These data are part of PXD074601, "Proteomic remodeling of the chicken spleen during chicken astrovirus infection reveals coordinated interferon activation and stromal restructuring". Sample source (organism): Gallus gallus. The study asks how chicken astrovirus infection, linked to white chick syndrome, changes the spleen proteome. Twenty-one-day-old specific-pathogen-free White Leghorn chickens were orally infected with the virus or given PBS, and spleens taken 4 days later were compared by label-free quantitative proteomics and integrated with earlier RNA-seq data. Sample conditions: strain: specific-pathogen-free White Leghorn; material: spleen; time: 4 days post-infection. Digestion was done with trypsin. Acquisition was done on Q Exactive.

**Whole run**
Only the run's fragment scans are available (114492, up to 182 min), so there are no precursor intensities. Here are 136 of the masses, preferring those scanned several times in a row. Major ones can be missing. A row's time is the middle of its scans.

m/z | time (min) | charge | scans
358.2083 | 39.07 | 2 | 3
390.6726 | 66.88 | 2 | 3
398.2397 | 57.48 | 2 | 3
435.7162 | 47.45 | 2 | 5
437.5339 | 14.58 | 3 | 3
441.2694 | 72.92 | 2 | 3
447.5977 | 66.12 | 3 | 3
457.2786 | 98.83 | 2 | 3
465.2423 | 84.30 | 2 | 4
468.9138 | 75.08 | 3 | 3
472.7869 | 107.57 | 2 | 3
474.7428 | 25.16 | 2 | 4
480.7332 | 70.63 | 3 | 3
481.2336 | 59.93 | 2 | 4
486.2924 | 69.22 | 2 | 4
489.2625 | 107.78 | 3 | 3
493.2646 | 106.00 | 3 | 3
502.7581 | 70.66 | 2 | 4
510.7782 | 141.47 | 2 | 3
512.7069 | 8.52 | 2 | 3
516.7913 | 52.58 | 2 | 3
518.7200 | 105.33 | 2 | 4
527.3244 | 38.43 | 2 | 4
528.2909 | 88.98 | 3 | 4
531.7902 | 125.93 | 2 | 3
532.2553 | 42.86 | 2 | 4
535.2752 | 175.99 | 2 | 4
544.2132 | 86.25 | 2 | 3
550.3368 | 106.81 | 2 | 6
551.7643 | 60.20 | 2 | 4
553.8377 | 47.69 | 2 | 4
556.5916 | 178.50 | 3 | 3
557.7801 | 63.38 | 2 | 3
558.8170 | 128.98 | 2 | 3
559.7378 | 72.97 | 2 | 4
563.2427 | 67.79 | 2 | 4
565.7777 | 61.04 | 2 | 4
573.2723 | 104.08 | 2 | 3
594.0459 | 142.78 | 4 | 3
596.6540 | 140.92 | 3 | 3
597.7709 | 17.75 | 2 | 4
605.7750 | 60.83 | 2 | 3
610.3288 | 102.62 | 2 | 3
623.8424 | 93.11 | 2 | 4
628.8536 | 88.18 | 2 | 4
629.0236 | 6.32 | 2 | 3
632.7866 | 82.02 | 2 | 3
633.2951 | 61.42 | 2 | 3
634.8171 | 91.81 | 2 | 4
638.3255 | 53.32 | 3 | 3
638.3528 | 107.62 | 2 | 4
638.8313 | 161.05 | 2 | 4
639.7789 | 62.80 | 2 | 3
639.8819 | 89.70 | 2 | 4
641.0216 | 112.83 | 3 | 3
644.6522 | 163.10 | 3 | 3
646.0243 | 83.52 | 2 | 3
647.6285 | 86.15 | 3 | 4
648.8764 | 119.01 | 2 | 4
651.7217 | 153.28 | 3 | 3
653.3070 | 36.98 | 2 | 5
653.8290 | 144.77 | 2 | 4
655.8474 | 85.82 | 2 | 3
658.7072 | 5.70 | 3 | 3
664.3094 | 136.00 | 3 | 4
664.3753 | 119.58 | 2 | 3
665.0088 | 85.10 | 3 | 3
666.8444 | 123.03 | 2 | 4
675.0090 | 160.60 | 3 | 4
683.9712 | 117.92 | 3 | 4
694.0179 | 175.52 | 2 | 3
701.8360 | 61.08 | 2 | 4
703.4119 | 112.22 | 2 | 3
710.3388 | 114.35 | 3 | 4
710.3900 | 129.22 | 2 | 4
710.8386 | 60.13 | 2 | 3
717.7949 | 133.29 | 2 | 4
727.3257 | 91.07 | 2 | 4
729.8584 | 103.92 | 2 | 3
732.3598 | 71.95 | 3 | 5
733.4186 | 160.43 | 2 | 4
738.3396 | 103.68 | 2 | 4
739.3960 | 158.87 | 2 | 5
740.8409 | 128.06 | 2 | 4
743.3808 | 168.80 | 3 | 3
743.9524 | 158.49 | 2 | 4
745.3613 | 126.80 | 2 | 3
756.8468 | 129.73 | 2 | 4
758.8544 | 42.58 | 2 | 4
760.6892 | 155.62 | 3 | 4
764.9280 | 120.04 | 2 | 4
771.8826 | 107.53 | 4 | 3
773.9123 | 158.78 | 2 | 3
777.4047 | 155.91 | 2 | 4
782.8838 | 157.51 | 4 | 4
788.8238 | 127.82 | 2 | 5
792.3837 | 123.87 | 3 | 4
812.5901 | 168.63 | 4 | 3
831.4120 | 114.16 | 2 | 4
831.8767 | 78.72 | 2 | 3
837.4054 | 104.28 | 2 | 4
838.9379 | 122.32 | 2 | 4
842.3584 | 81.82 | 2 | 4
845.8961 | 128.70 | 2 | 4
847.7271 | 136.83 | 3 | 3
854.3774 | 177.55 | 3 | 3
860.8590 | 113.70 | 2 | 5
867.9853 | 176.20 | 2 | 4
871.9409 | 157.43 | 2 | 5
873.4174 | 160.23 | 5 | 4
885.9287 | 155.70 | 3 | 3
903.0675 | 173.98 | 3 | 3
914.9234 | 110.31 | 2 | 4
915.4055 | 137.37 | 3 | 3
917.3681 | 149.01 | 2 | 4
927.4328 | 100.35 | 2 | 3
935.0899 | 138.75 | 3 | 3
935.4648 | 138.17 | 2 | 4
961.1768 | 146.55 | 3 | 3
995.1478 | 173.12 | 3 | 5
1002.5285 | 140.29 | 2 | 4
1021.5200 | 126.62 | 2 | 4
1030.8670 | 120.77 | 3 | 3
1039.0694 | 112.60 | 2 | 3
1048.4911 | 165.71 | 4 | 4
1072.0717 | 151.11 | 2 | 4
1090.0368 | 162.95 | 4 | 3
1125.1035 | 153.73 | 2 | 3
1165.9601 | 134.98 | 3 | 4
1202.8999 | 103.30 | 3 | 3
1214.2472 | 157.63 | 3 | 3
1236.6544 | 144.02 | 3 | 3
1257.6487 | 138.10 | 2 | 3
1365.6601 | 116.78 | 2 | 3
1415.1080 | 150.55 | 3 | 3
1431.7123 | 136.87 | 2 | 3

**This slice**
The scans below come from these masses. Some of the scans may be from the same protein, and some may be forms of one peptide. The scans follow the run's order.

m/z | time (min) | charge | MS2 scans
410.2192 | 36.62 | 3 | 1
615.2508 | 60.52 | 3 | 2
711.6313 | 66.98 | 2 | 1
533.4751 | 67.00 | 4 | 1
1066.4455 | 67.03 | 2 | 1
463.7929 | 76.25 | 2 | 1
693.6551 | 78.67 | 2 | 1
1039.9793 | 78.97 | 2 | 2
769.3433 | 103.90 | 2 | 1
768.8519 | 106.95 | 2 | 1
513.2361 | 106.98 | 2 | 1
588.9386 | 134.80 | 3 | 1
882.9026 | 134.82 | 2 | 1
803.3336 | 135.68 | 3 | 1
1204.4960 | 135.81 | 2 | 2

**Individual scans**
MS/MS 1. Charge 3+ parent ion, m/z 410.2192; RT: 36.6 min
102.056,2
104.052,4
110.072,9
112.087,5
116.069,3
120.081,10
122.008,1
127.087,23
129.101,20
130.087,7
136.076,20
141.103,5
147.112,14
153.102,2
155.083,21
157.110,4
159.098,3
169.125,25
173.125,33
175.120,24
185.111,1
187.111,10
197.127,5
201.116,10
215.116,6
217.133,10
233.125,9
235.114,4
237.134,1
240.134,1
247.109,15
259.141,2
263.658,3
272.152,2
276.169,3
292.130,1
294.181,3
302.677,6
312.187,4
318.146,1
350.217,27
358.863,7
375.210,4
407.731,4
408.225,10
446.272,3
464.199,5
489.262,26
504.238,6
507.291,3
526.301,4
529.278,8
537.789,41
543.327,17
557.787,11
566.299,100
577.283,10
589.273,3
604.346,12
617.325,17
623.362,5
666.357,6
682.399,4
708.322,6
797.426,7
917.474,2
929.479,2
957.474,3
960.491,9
Peptide: PGPYDRPGLTR, 0.99
Protein: Heterogeneous nuclear ribonucleoprotein H1 (HNRNPH1, A0A8V0YJ12)
Annotation: 566.299 y10++ | 537.789 y9++ | 350.217 y6++ | 489.262 y8++ | 175.120 y1+ | 127.087 a2+ | 155.083 b2+ | 136.076 Y immonium | 543.327 y5+ | 557.787 y10-NH3++ | 960.491 y8-NH3+ | 529.278 y9-NH3++ | 358.863 y9+++ | 797.426 y7-NH3+ | 112.087 R-NH3 immonium | 157.110 y1-H2O+ | 407.731 y7++ | 526.301 y5-NH3+ | 682.399 y6-NH3+ | 276.169 y2+ | 446.272 y4+ | 259.141 y2-NH3+ | 318.146 int GPY

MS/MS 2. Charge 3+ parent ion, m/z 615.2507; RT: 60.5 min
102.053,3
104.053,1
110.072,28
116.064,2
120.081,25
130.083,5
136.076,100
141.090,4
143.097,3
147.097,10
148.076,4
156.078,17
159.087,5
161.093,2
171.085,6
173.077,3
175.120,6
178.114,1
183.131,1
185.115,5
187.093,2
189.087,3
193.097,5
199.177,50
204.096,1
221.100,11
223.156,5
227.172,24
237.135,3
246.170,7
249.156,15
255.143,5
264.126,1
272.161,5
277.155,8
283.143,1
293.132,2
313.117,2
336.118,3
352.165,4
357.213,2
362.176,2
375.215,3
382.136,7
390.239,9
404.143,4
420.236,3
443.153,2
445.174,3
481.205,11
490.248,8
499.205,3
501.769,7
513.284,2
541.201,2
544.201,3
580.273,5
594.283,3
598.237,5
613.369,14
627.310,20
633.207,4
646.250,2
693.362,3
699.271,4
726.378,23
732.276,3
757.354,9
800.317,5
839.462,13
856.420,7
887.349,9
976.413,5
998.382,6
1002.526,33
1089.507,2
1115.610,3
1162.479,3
Peptide: YGDGTSTFQSTTGHC(+45.99)VH, 0.98
Protein: Heterogeneous nuclear ribonucleoprotein H1 (HNRNPH1, A0A8V0YJ12)
Annotation: 136.076 Y immonium | 110.072 H immonium | 120.081 F immonium | 156.078 y1+ | 887.349 y8+ | 998.382 y9-NH3+ | 255.143 y2+ | 193.097 a2+ | 800.317 y7+ | 699.271 y6+ | 404.143 y3+ | 1162.479 y10+ | 237.135 y2-H2O+ | 336.118 b3+ | 499.205 y9-H2O++ | 541.201 y4+ | 443.153 int GHC(+45.99)V

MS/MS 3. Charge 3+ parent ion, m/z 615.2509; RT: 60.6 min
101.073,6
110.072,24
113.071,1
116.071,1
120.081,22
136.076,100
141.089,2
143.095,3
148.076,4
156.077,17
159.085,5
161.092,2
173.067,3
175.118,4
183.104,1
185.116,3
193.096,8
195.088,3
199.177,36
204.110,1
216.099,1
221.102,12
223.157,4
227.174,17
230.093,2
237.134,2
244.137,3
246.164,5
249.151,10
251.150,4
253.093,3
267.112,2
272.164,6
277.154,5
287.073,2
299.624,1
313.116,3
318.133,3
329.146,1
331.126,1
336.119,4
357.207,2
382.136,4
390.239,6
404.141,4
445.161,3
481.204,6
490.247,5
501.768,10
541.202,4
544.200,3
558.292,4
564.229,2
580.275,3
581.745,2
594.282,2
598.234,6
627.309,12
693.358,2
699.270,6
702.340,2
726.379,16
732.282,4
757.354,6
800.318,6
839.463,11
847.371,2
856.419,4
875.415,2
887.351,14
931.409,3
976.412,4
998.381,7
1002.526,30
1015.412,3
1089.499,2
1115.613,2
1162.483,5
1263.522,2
Same precursor as scan 2 and at about the same time. The peaks in common include that scan's b3+, y1+, y3+, y4+, y6+, y7+, y8+ and y10+.
Peptide: YGDGTSTFQSTTGHC(+45.99)VH, 0.99
Protein: Heterogeneous nuclear ribonucleoprotein H1 (HNRNPH1, A0A8V0YJ12)
Annotation: 136.076 Y immonium | 110.072 H immonium | 120.081 F immonium | 156.077 y1+ | 887.351 y8+ | 193.096 a2+ | 998.381 y9-NH3+ | 699.270 y6+ | 800.318 y7+ | 1162.483 y10+ | 336.119 b3+ | 541.202 y4+ | 404.141 y3+ | 1015.412 y9+ | 195.088 int GH | 581.745 y10++ | 1263.522 y11+ | 237.134 y2-H2O+ | 331.126 int GDGT | 216.099 int QS

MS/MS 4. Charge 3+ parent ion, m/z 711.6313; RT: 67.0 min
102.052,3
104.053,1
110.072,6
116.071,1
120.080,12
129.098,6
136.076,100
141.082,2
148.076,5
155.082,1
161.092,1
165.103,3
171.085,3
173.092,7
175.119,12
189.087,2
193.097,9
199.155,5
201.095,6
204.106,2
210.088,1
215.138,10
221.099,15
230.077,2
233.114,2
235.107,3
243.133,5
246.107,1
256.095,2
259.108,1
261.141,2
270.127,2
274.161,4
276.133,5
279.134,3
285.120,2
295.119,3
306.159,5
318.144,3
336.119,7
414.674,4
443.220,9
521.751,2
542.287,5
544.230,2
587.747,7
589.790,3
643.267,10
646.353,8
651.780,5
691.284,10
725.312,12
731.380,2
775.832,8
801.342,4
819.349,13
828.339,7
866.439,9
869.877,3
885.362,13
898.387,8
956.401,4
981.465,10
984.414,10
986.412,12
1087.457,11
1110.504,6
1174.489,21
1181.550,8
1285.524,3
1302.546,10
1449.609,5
Peptide: YGDGTSTFQSTTGHC(+45.99)VHMR picked at isotope +2, 0.99
Protein: Heterogeneous nuclear ribonucleoprotein H1 (HNRNPH1, A0A8V0YJ12)
Annotation: 136.076 Y immonium | 1174.489 y10+ | 819.349 y14++ | 885.362 y7+ | 120.080 F immonium | 725.312 y12++ | 986.412 y8+ | 175.119 y1+ | 1087.457 y9+ | 691.284 y5+ | 643.267 y11-NH3++ | 984.414 y18++ | 1302.546 y11+ | 443.220 y3+ | 193.097 a2+ | 775.832 y13++ | 898.387 y16++ | 828.339 y6+ | 587.747 y10++ | 336.119 b3+ | 110.072 H immonium | 306.159 y2+ | 651.780 y11++ | 1449.609 y12+ | 276.133 int FQ | 542.287 y4+ | 414.674 y6++ | 869.877 y15++ | 1285.524 b13-H2O+ | 544.230 y9++ | 189.087 int TS | 230.077 int GDG | 104.053 M immonium | 246.107 int GTS | 161.092 int TS-CO

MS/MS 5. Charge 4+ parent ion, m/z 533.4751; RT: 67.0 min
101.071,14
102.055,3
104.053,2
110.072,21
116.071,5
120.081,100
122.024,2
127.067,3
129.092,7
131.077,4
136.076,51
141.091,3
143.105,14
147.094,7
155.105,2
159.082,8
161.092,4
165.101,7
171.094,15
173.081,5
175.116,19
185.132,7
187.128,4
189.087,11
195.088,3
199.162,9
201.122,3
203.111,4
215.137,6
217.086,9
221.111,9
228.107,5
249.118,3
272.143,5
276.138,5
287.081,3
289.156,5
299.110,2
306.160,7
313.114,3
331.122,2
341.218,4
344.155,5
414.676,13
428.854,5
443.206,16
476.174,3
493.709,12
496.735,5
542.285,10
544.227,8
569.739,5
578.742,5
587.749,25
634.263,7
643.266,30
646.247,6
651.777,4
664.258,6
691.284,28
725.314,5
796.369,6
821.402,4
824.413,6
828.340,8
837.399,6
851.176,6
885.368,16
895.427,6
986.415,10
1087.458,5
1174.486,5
Against scan 3, the neutral mass is about 287.14 Da heavier. Shifted by that mass: that scan's y3+ to 691.284 (y5+ here), y4+ to 828.340 (y6+ here), y6+ to 986.415 (y8+ here), y7+ to 1087.458 (y9+ here), y8+ to 1174.486 (y10+ here).
Peptide: YGDGTSTFQSTTGHC(+45.99)VHMR, 0.99
Protein: Heterogeneous nuclear ribonucleoprotein H1 (HNRNPH1, A0A8V0YJ12)
Annotation: 120.081 F immonium | 136.076 Y immonium | 643.266 y11-NH3++ | 691.284 y5+ | 587.749 y10++ | 110.072 H immonium | 175.116 y1+ | 885.368 y7+ | 101.071 Q immonium | 414.676 y6++ | 493.709 y8++ | 189.087 int TS | 542.285 y4+ | 986.415 y8+ | 828.340 y6+ | 544.227 y9++ | 306.160 y2+ | 664.258 b7-H2O+ | 1174.486 y10+ | 725.314 y12++ | 578.742 y10-H2O++ | 1087.458 y9+ | 161.092 int TS-CO | 651.777 y11++ | 476.174 b5-H2O+ | 195.088 int GH | 104.053 M immonium | 331.122 int GDGT

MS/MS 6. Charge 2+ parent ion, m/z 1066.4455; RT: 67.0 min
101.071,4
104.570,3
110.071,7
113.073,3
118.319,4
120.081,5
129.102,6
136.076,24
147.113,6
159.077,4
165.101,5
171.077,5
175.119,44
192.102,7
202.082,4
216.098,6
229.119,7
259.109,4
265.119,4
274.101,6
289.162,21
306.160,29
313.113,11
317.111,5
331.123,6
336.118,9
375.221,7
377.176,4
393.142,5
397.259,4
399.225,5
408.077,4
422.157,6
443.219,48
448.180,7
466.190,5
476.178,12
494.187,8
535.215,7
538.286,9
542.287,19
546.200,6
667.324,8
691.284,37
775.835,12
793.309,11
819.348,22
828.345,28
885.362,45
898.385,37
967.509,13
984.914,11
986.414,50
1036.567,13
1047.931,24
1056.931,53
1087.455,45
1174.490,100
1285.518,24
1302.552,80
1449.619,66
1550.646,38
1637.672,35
Peptide: YGDGTSTFQSTTGHC(+45.99)VHMR picked at isotope +1, 0.99
Protein: Heterogeneous nuclear ribonucleoprotein H1 (HNRNPH1, A0A8V0YJ12)
Annotation: 1174.490 y10+ | 1302.552 y11+ | 1449.619 y12+ | 1056.931 precursor-H2O++ | 986.414 y8+ | 443.219 y3+ | 1087.455 y9+ | 885.362 y7+ | 175.119 y1+ | 1550.646 y13+ | 691.284 y5+ | 898.385 y16++ | 306.160 y2+ | 828.345 y6+ | 1285.518 b13-H2O+ | 136.076 Y immonium | 819.348 y14++ | 542.287 y4+ | 476.178 b5-H2O+ | 775.835 y13++ | 336.118 b3+ | 494.187 b5+ | 110.071 H immonium | 274.101 int DGT | 216.098 int QS | 331.123 int GDGT | 393.142 b4+ | 120.081 F immonium | 466.190 a5+ | 159.077 int GT | 101.071 Q immonium

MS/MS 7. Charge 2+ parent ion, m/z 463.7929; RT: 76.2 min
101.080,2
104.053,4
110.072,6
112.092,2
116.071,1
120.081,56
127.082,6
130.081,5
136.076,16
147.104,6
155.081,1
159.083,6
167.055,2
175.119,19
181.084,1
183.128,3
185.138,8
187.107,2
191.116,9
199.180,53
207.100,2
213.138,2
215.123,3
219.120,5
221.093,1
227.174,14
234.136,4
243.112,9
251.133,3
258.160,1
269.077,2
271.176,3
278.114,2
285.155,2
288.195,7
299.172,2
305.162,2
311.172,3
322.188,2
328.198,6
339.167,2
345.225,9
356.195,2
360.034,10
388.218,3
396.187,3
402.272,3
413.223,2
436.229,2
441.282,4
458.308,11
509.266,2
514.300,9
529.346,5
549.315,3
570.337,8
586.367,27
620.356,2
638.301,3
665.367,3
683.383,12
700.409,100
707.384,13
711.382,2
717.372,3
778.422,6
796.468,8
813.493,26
Peptide: ILNGALGIR, 0.99
Protein: Heterogeneous nuclear ribonucleoprotein H1 (HNRNPH1, A0A8V0YJ12)
Annotation: 700.409 y7+ | 199.180 a2+ | 586.367 y6+ | 813.493 y8+ | 175.119 y1+ | 227.174 b2+ | 683.383 y7-NH3+ | 458.308 y4+ | 345.225 y3+ | 796.468 y8-NH3+ | 328.198 y3-NH3+ | 529.346 y5+ | 441.282 y4-NH3+ | 271.176 y2-NH3+ | 356.195 int LNGA | 299.172 int GALG | 285.155 int LNG

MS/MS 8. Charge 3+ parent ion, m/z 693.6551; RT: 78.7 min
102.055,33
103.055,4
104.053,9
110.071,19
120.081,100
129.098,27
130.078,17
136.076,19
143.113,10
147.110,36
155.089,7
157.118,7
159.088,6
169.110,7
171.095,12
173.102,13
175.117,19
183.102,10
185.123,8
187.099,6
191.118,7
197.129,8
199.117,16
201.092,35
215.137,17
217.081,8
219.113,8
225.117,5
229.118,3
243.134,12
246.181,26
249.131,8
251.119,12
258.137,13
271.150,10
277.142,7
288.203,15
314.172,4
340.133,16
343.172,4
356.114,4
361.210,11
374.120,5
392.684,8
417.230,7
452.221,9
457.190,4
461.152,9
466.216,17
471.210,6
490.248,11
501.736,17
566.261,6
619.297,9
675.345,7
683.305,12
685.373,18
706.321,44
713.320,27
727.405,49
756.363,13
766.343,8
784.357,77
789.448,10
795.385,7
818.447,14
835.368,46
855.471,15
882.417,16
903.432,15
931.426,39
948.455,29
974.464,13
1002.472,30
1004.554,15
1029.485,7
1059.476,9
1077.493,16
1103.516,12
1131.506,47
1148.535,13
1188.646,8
Peptide: EGRPSGEAFAELESEEDVK, 0.99
Protein: Heterogeneous nuclear ribonucleoprotein H1 (HNRNPH1, A0A8V0YJ12)
Annotation: 120.081 F immonium | 784.357 b8+ | 1131.506 b11+ | 835.368 y7+ | 706.321 y6+ | 931.426 b9+ | 102.055 a1+ | 1002.472 b10+ | 948.455 y8+ | 713.320 b7+ | 246.181 y2+ | 501.736 b10++ | 466.216 b9++ | 1077.493 y9+ | 903.432 a9+ | 1148.535 y10+ | 756.363 a8+ | 974.464 a10+ | 243.134 int EL | 1103.516 a11+ | 490.248 y4+ | 361.210 y3+ | 619.297 y5+ | 1059.476 y9-H2O+ | 461.152 int SEED | 219.113 int AF | 766.343 b8-H2O+ | 392.684 b8++ | 217.081 int ES | 191.118 int AF-CO | 566.261 b11++ | 374.120 int EED | 343.172 b3+ | 314.172 int AEL

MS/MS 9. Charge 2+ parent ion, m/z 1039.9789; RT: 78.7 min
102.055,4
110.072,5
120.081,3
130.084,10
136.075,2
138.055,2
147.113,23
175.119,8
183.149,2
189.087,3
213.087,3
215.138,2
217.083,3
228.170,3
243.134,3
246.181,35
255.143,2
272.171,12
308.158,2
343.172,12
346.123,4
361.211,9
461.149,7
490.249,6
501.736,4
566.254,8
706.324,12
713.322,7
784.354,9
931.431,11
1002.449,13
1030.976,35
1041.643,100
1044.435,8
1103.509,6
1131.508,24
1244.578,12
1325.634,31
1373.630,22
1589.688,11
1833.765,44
Same neutral mass as scan 8, in a different charge state and at about the same time. Recurring here: that scan's b9+, b10++, b11+, b11++, y2+, y3+, y4+ and y6+.
Peptide: EGRPSGEAFAELESEEDVK, 0.98
Protein: Heterogeneous nuclear ribonucleoprotein H1 (HNRNPH1, A0A8V0YJ12)
Annotation: 1833.765 b17+ | 246.181 y2+ | 1030.976 precursor-H2O++ | 1131.508 b11+ | 147.113 y1+ | 1373.630 b13+ | 1002.449 b10+ | 343.172 b3+ | 706.324 y6+ | 1244.578 b12+ | 931.431 b9+ | 1589.688 b15+ | 130.084 y1-NH3+ | 361.211 y3+ | 784.354 b8+ | 566.254 b11++ | 713.322 b7+ | 461.149 int SEED | 490.249 y4+ | 1103.509 a11+ | 102.055 a1+ | 501.736 b10++ | 346.123 int ESE | 120.081 F immonium | 189.087 int ES-CO | 217.083 int ES | 243.134 int EL | 228.170 y2-H2O+ | 215.138 int EL-CO

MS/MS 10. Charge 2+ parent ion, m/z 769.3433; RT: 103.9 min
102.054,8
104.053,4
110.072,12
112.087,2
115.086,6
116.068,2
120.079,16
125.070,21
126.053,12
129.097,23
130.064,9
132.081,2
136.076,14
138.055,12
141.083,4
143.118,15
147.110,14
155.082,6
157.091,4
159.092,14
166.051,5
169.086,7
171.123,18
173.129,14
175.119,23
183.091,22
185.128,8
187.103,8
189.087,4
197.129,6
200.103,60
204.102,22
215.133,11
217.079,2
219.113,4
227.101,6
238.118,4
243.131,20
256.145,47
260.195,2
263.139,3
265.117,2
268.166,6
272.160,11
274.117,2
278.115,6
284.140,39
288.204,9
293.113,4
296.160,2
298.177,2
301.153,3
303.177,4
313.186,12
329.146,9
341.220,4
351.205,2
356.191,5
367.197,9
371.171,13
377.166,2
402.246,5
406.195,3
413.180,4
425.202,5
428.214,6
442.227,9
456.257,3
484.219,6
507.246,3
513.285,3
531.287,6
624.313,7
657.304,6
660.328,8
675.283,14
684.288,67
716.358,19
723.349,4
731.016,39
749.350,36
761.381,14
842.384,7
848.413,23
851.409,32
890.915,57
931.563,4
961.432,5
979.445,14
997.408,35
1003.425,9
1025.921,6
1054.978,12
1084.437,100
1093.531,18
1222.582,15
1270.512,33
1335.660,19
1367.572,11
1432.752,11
Peptide: GLPWSC(+45.99)STEEVQR, 0.99
Protein: Heterogeneous nuclear ribonucleoprotein H1 (HNRNPH1, A0A8V0YJ12)
Annotation: 1084.437 y9+ | 684.288 y11++ | 997.408 y8+ | 1270.512 y10+ | 175.119 y1+ | 848.413 y7+ | 143.118 a2+ | 159.092 W immonium | 675.283 y11-H2O++ | 761.381 y6+ | 371.171 int PWS | 1367.572 y11+ | 102.054 E immonium | 660.328 y5+ | 268.166 b3+ | 531.287 y4+ | 402.246 y3+ | 303.177 y2+ | 513.285 y4-H2O+ | 112.087 R-NH3 immonium

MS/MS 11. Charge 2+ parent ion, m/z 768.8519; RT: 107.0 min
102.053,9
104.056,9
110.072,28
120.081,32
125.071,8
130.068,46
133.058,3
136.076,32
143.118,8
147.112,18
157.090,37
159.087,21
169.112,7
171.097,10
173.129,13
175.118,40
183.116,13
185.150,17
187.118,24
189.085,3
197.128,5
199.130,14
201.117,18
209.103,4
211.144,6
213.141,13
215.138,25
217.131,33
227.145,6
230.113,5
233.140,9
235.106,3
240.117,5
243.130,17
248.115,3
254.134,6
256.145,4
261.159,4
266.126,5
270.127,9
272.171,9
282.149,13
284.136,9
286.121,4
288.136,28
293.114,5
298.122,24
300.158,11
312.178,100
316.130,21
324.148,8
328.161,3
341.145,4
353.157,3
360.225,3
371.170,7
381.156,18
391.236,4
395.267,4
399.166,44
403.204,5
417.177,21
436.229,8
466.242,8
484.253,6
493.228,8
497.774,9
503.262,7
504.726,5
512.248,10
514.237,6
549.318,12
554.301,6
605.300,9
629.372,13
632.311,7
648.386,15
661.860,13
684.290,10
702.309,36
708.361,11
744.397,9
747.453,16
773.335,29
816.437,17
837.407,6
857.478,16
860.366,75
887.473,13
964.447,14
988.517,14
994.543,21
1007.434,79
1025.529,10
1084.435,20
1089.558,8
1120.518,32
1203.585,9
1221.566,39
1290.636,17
Peptide: EWTLFSAGMSDHR, 0.99
Protein: Heterogeneous nuclear ribonucleoprotein H1 (HNRNPH1, A0A8V0YJ12)
Annotation: 312.178 y2+ | 1007.434 y9+ | 860.366 y8+ | 399.166 b3-H2O+ | 175.118 y1+ | 1221.566 y11+ | 120.081 F immonium | 1120.518 y10+ | 773.335 y7+ | 110.072 H immonium | 288.136 a2+ | 215.138 int TL | 298.122 b2-H2O+ | 417.177 b3+ | 316.130 b2+ | 512.248 b4-H2O+ | 684.290 y6-H2O+ | 102.053 a1+ | 514.237 y4+ | 197.128 int TL-H2O | 261.159 int LF | 235.106 int FS
Probably mixed in: LVSLQHLDLLNNR/2 at m/z 767.94, with 403.204 y3+ | 629.372 y5+ | 744.397 y6+ | 857.478 y7+ | 994.543 y8+

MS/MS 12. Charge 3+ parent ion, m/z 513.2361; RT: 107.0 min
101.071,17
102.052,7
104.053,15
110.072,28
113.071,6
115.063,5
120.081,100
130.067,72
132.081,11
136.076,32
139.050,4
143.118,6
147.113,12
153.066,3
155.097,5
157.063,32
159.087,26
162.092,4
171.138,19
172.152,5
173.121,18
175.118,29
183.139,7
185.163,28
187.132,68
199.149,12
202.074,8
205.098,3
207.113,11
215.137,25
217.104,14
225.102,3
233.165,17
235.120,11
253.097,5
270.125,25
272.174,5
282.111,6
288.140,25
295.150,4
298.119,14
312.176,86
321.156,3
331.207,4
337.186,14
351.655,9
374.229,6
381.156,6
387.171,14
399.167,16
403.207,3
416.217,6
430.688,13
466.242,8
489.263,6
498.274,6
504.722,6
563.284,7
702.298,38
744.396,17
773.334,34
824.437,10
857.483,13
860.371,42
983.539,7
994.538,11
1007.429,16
Peptide: EWTLFSAGMSDHR picked at isotope +1, 0.99
Protein: Heterogeneous nuclear ribonucleoprotein H1 (HNRNPH1, A0A8V0YJ12)
Annotation: 120.081 F immonium | 312.176 y2+ | 860.371 y8+ | 702.298 y6+ | 773.334 y7+ | 175.118 y1+ | 110.072 H immonium | 215.137 int TL | 1007.429 y9+ | 399.167 b3-H2O+ | 104.053 M immonium | 298.119 b2-H2O+ | 387.171 y7++ | 430.688 y8++ | 351.655 y6++ | 295.150 y2-NH3+ | 205.098 y3-H2O++

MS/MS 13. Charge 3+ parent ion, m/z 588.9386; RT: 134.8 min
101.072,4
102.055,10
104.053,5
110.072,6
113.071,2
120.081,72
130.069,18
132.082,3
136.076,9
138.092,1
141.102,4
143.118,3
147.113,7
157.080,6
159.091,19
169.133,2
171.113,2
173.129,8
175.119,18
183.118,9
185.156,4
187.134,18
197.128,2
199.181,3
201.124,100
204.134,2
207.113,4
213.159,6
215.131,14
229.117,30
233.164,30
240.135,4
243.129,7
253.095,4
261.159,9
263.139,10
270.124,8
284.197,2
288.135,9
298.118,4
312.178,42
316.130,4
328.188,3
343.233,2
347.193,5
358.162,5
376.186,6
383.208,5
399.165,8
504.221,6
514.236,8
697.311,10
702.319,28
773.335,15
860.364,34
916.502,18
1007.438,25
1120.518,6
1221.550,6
Against scan 11, this peptide measures about 228.10 Da heavier. Shared peaks include scan 11's y1+, y2+, y4+, y7+, y8+ and y9+.
Peptide: DLEWTLFSAGMSDHR, 0.99
Protein: Heterogeneous nuclear ribonucleoprotein H1 (HNRNPH1, A0A8V0YJ12)
Annotation: 201.124 a2+ | 120.081 F immonium | 312.178 y2+ | 860.364 y8+ | 233.164 int LF-CO | 229.117 b2+ | 1007.438 y9+ | 159.091 W immonium | 175.119 y1+ | 773.335 y7+ | 102.055 E immonium | 288.135 int WT | 261.159 int LF | 270.124 int WT-H2O | 514.236 y4+ | 110.072 H immonium | 1120.518 b10+ | 504.221 y9++ | 358.162 b3+ | 104.053 M immonium | 316.130 int EW | 298.118 int EW-H2O

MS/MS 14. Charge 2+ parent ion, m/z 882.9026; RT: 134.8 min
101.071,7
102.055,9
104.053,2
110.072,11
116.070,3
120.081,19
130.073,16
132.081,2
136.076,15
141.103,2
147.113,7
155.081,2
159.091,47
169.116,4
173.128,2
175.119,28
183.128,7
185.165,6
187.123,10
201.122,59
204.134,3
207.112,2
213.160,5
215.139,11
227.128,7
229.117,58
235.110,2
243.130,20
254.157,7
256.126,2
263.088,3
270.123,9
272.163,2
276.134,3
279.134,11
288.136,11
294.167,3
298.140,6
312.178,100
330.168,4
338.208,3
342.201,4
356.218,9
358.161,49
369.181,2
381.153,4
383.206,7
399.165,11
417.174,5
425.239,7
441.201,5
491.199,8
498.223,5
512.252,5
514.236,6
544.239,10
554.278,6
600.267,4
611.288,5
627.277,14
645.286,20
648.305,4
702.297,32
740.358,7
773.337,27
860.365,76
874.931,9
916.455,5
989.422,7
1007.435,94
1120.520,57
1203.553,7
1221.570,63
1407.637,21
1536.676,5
The same neutral mass as scan 13, at another charge and at about the same time. The peaks in common include that scan's b3+, b10+, y1+, y2+, y4+, y7+, y8+ and y9+.
Peptide: DLEWTLFSAGMSDHR, 0.99
Protein: Heterogeneous nuclear ribonucleoprotein H1 (HNRNPH1, A0A8V0YJ12)
Annotation: 312.178 y2+ | 1007.435 y9+ | 860.365 y8+ | 1221.570 y11+ | 201.122 a2+ | 229.117 b2+ | 1120.520 b10+ | 358.161 b3+ | 159.091 W immonium | 702.297 y6+ | 175.119 y1+ | 773.337 y7+ | 1407.637 y12+ | 645.286 b5+ | 120.081 F immonium | 627.277 b5-H2O+ | 288.136 int WT | 399.165 int EWT-H2O | 215.139 int TL | 110.072 H immonium | 544.239 b4+ | 102.055 E immonium | 270.123 int WT-H2O | 740.358 b6-H2O+ | 1203.553 y11-H2O+ | 989.422 y9-H2O+ | 514.236 y4+ | 1536.676 y13+ | 417.174 int EWT | 611.288 y11++ | 330.168 a3+ | 294.167 y2-H2O+ | 207.112 int FS-CO | 235.110 int FS | 104.053 M immonium

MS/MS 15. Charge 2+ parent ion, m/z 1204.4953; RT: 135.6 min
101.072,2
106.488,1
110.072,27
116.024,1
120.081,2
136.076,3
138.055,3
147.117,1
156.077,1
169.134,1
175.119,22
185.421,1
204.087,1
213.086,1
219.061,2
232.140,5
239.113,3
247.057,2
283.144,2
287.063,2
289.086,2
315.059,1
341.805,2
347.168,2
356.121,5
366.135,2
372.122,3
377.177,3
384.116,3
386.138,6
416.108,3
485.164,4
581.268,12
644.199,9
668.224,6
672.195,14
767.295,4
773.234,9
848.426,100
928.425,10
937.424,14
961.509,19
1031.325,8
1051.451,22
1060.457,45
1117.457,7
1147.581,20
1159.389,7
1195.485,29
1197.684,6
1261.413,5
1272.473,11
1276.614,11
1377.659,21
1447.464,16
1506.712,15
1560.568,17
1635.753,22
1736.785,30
Peptide: (+42.01)-MDPC(+45.99)HTEETEGEIPGLGFSDR, 0.99
Protein: Heterogeneous nuclear ribonucleoprotein H1 (HNRNPH1, A0A8V0YJ12)
Annotation: 848.426 y8+ | 1060.457 y19++ | 1736.785 y16+ | 1195.485 precursor-H2O++ | 110.072 H immonium | 1635.753 y15+ | 1051.451 y19-H2O++ | 175.119 y1+ | 1377.659 y13+ | 1147.581 y11+ | 961.509 y9+ | 1560.568 b13+ | 1447.464 b12+ | 1506.712 y14+ | 672.195 b5+ | 937.424 y17++ | 581.268 y5+ | 1276.614 y12+ | 928.425 y17-H2O++ | 644.199 a5+ | 773.234 b6+ | 1031.325 b8+ | 386.138 b3+ | 1261.413 b10+ | 485.164 int PC(+45.99)HT | 377.177 y3+ | 384.116 int PC(+45.99)H | 239.113 int HT | 287.063 int C(+45.99)H | 289.086 b2+ | 247.057 int PC(+45.99) | 120.081 F immonium | 219.061 int PC(+45.99)-CO | 213.086 int DP

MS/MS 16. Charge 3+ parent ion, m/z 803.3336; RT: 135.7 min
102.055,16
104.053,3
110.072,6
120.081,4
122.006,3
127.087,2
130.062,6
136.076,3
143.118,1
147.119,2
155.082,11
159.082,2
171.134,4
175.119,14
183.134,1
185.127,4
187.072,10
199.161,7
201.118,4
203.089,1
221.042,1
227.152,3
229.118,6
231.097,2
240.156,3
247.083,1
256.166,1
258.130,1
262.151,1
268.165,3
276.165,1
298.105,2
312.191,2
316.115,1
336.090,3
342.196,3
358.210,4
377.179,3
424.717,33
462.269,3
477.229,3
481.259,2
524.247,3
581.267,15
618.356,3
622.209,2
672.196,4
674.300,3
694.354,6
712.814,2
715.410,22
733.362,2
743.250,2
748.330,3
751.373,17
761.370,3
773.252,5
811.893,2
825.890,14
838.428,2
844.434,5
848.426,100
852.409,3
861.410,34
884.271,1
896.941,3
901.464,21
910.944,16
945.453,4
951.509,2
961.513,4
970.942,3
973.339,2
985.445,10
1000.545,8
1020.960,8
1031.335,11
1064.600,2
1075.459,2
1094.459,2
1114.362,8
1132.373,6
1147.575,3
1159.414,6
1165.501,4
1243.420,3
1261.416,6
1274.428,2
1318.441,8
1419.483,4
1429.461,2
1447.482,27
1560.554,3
The same neutral mass as scan 15, at another charge and at about the same time. Recurring here: that scan's b12+, b13+, y1+, y3+, y5+, y8+, y9+ and y11+.
Peptide: (+42.01)-MDPC(+45.99)HTEETEGEIPGLGFSDR, 0.99
Protein: Heterogeneous nuclear ribonucleoprotein H1 (HNRNPH1, A0A8V0YJ12)
Annotation: 848.426 y8+ | 424.717 y8++ | 1447.482 b12+ | 751.373 y7+ | 102.055 E immonium | 581.267 y5+ | 175.119 y1+ | 155.082 int PG | 1031.335 b8+ | 187.072 int EG | 1318.441 b11+ | 1114.362 b9-H2O+ | 1132.373 b9+ | 110.072 H immonium | 1261.416 b10+ | 694.354 y6+ | 120.081 F immonium | 672.196 b5+ | 961.513 y9+ | 1419.483 a12+ | 268.165 int IPG | 104.053 M immonium | 1560.554 b13+ | 1147.575 y11+ | 524.247 y4+ | 377.179 y3+ | 127.087 int PG-CO | 1429.461 b12-H2O+ | 733.362 y7-H2O+ | 622.209 b10-H2O++ | 743.250 int PC(+45.99)HTEE | 298.105 int EGE-H2O | 231.097 int TE | 481.259 y9++ | 316.115 int EGE | 884.271 b7-H2O+

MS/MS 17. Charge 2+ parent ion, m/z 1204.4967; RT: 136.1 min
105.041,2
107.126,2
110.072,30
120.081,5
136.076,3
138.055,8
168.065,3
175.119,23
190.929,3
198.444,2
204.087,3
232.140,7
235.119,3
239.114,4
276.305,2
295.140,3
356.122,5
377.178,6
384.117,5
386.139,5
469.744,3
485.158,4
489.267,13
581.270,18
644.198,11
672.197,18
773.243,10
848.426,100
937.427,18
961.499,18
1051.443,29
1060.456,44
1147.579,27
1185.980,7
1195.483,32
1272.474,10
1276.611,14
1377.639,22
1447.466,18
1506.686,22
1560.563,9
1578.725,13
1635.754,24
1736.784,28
The same neutral mass as scan 16, in a different charge state and at about the same time. Shared peaks include scan 16's b12+, b13+, y1+, y3+, y5+, y8+, y9+ and y11+.
Peptide: (+42.01)-MDPC(+45.99)HTEETEGEIPGLGFSDR, 0.99
Protein: Heterogeneous nuclear ribonucleoprotein H1 (HNRNPH1, A0A8V0YJ12)
Annotation: 848.426 y8+ | 1060.456 y19++ | 1195.483 precursor-H2O++ | 110.072 H immonium | 1051.443 y19-H2O++ | 1736.784 y16+ | 1147.579 y11+ | 1635.754 y15+ | 175.119 y1+ | 1506.686 y14+ | 1377.639 y13+ | 937.427 y17++ | 961.499 y9+ | 1447.466 b12+ | 672.197 b5+ | 581.270 y5+ | 1276.611 y12+ | 644.198 a5+ | 773.243 b6+ | 1560.563 b13+ | 377.178 y3+ | 384.117 int PC(+45.99)H | 386.139 b3+ | 120.081 F immonium | 239.114 int HT

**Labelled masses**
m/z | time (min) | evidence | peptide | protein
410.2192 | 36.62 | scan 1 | PGPYDRPGLTR | HNRNPH1
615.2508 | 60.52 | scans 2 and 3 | YGDGTSTFQSTTGHC(+45.99)VH | HNRNPH1
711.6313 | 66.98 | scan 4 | YGDGTSTFQSTTGHC(+45.99)VHMR picked at isotope +2 | HNRNPH1
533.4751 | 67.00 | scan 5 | YGDGTSTFQSTTGHC(+45.99)VHMR | HNRNPH1
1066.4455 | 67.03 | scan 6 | YGDGTSTFQSTTGHC(+45.99)VHMR picked at isotope +1 | HNRNPH1
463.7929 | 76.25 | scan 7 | ILNGALGIR | HNRNPH1
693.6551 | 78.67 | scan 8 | EGRPSGEAFAELESEEDVK | HNRNPH1
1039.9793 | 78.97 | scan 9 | EGRPSGEAFAELESEEDVK | HNRNPH1
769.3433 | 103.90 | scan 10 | GLPWSC(+45.99)STEEVQR | HNRNPH1
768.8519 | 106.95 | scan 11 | EWTLFSAGMSDHR | HNRNPH1
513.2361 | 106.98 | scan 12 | EWTLFSAGMSDHR picked at isotope +1 | HNRNPH1
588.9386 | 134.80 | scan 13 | DLEWTLFSAGMSDHR | HNRNPH1
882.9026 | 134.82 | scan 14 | DLEWTLFSAGMSDHR | HNRNPH1
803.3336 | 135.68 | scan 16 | (+42.01)-MDPC(+45.99)HTEETEGEIPGLGFSDR | HNRNPH1
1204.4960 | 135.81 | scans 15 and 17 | (+42.01)-MDPC(+45.99)HTEETEGEIPGLGFSDR | HNRNPH1

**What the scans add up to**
- Scans 1, 2, 3, 4, 5, 6, 7, 8, 9, 10, 11, 12, 13, 14, 15, 16 and 17: 9 peptides of Heterogeneous nuclear ribonucleoprotein H1 (HNRNPH1, A0A8V0YJ12). These scans cover residues 1-21, 67-79, 86-94, 100-118, 257-267 and 313-346 of its 528 residues.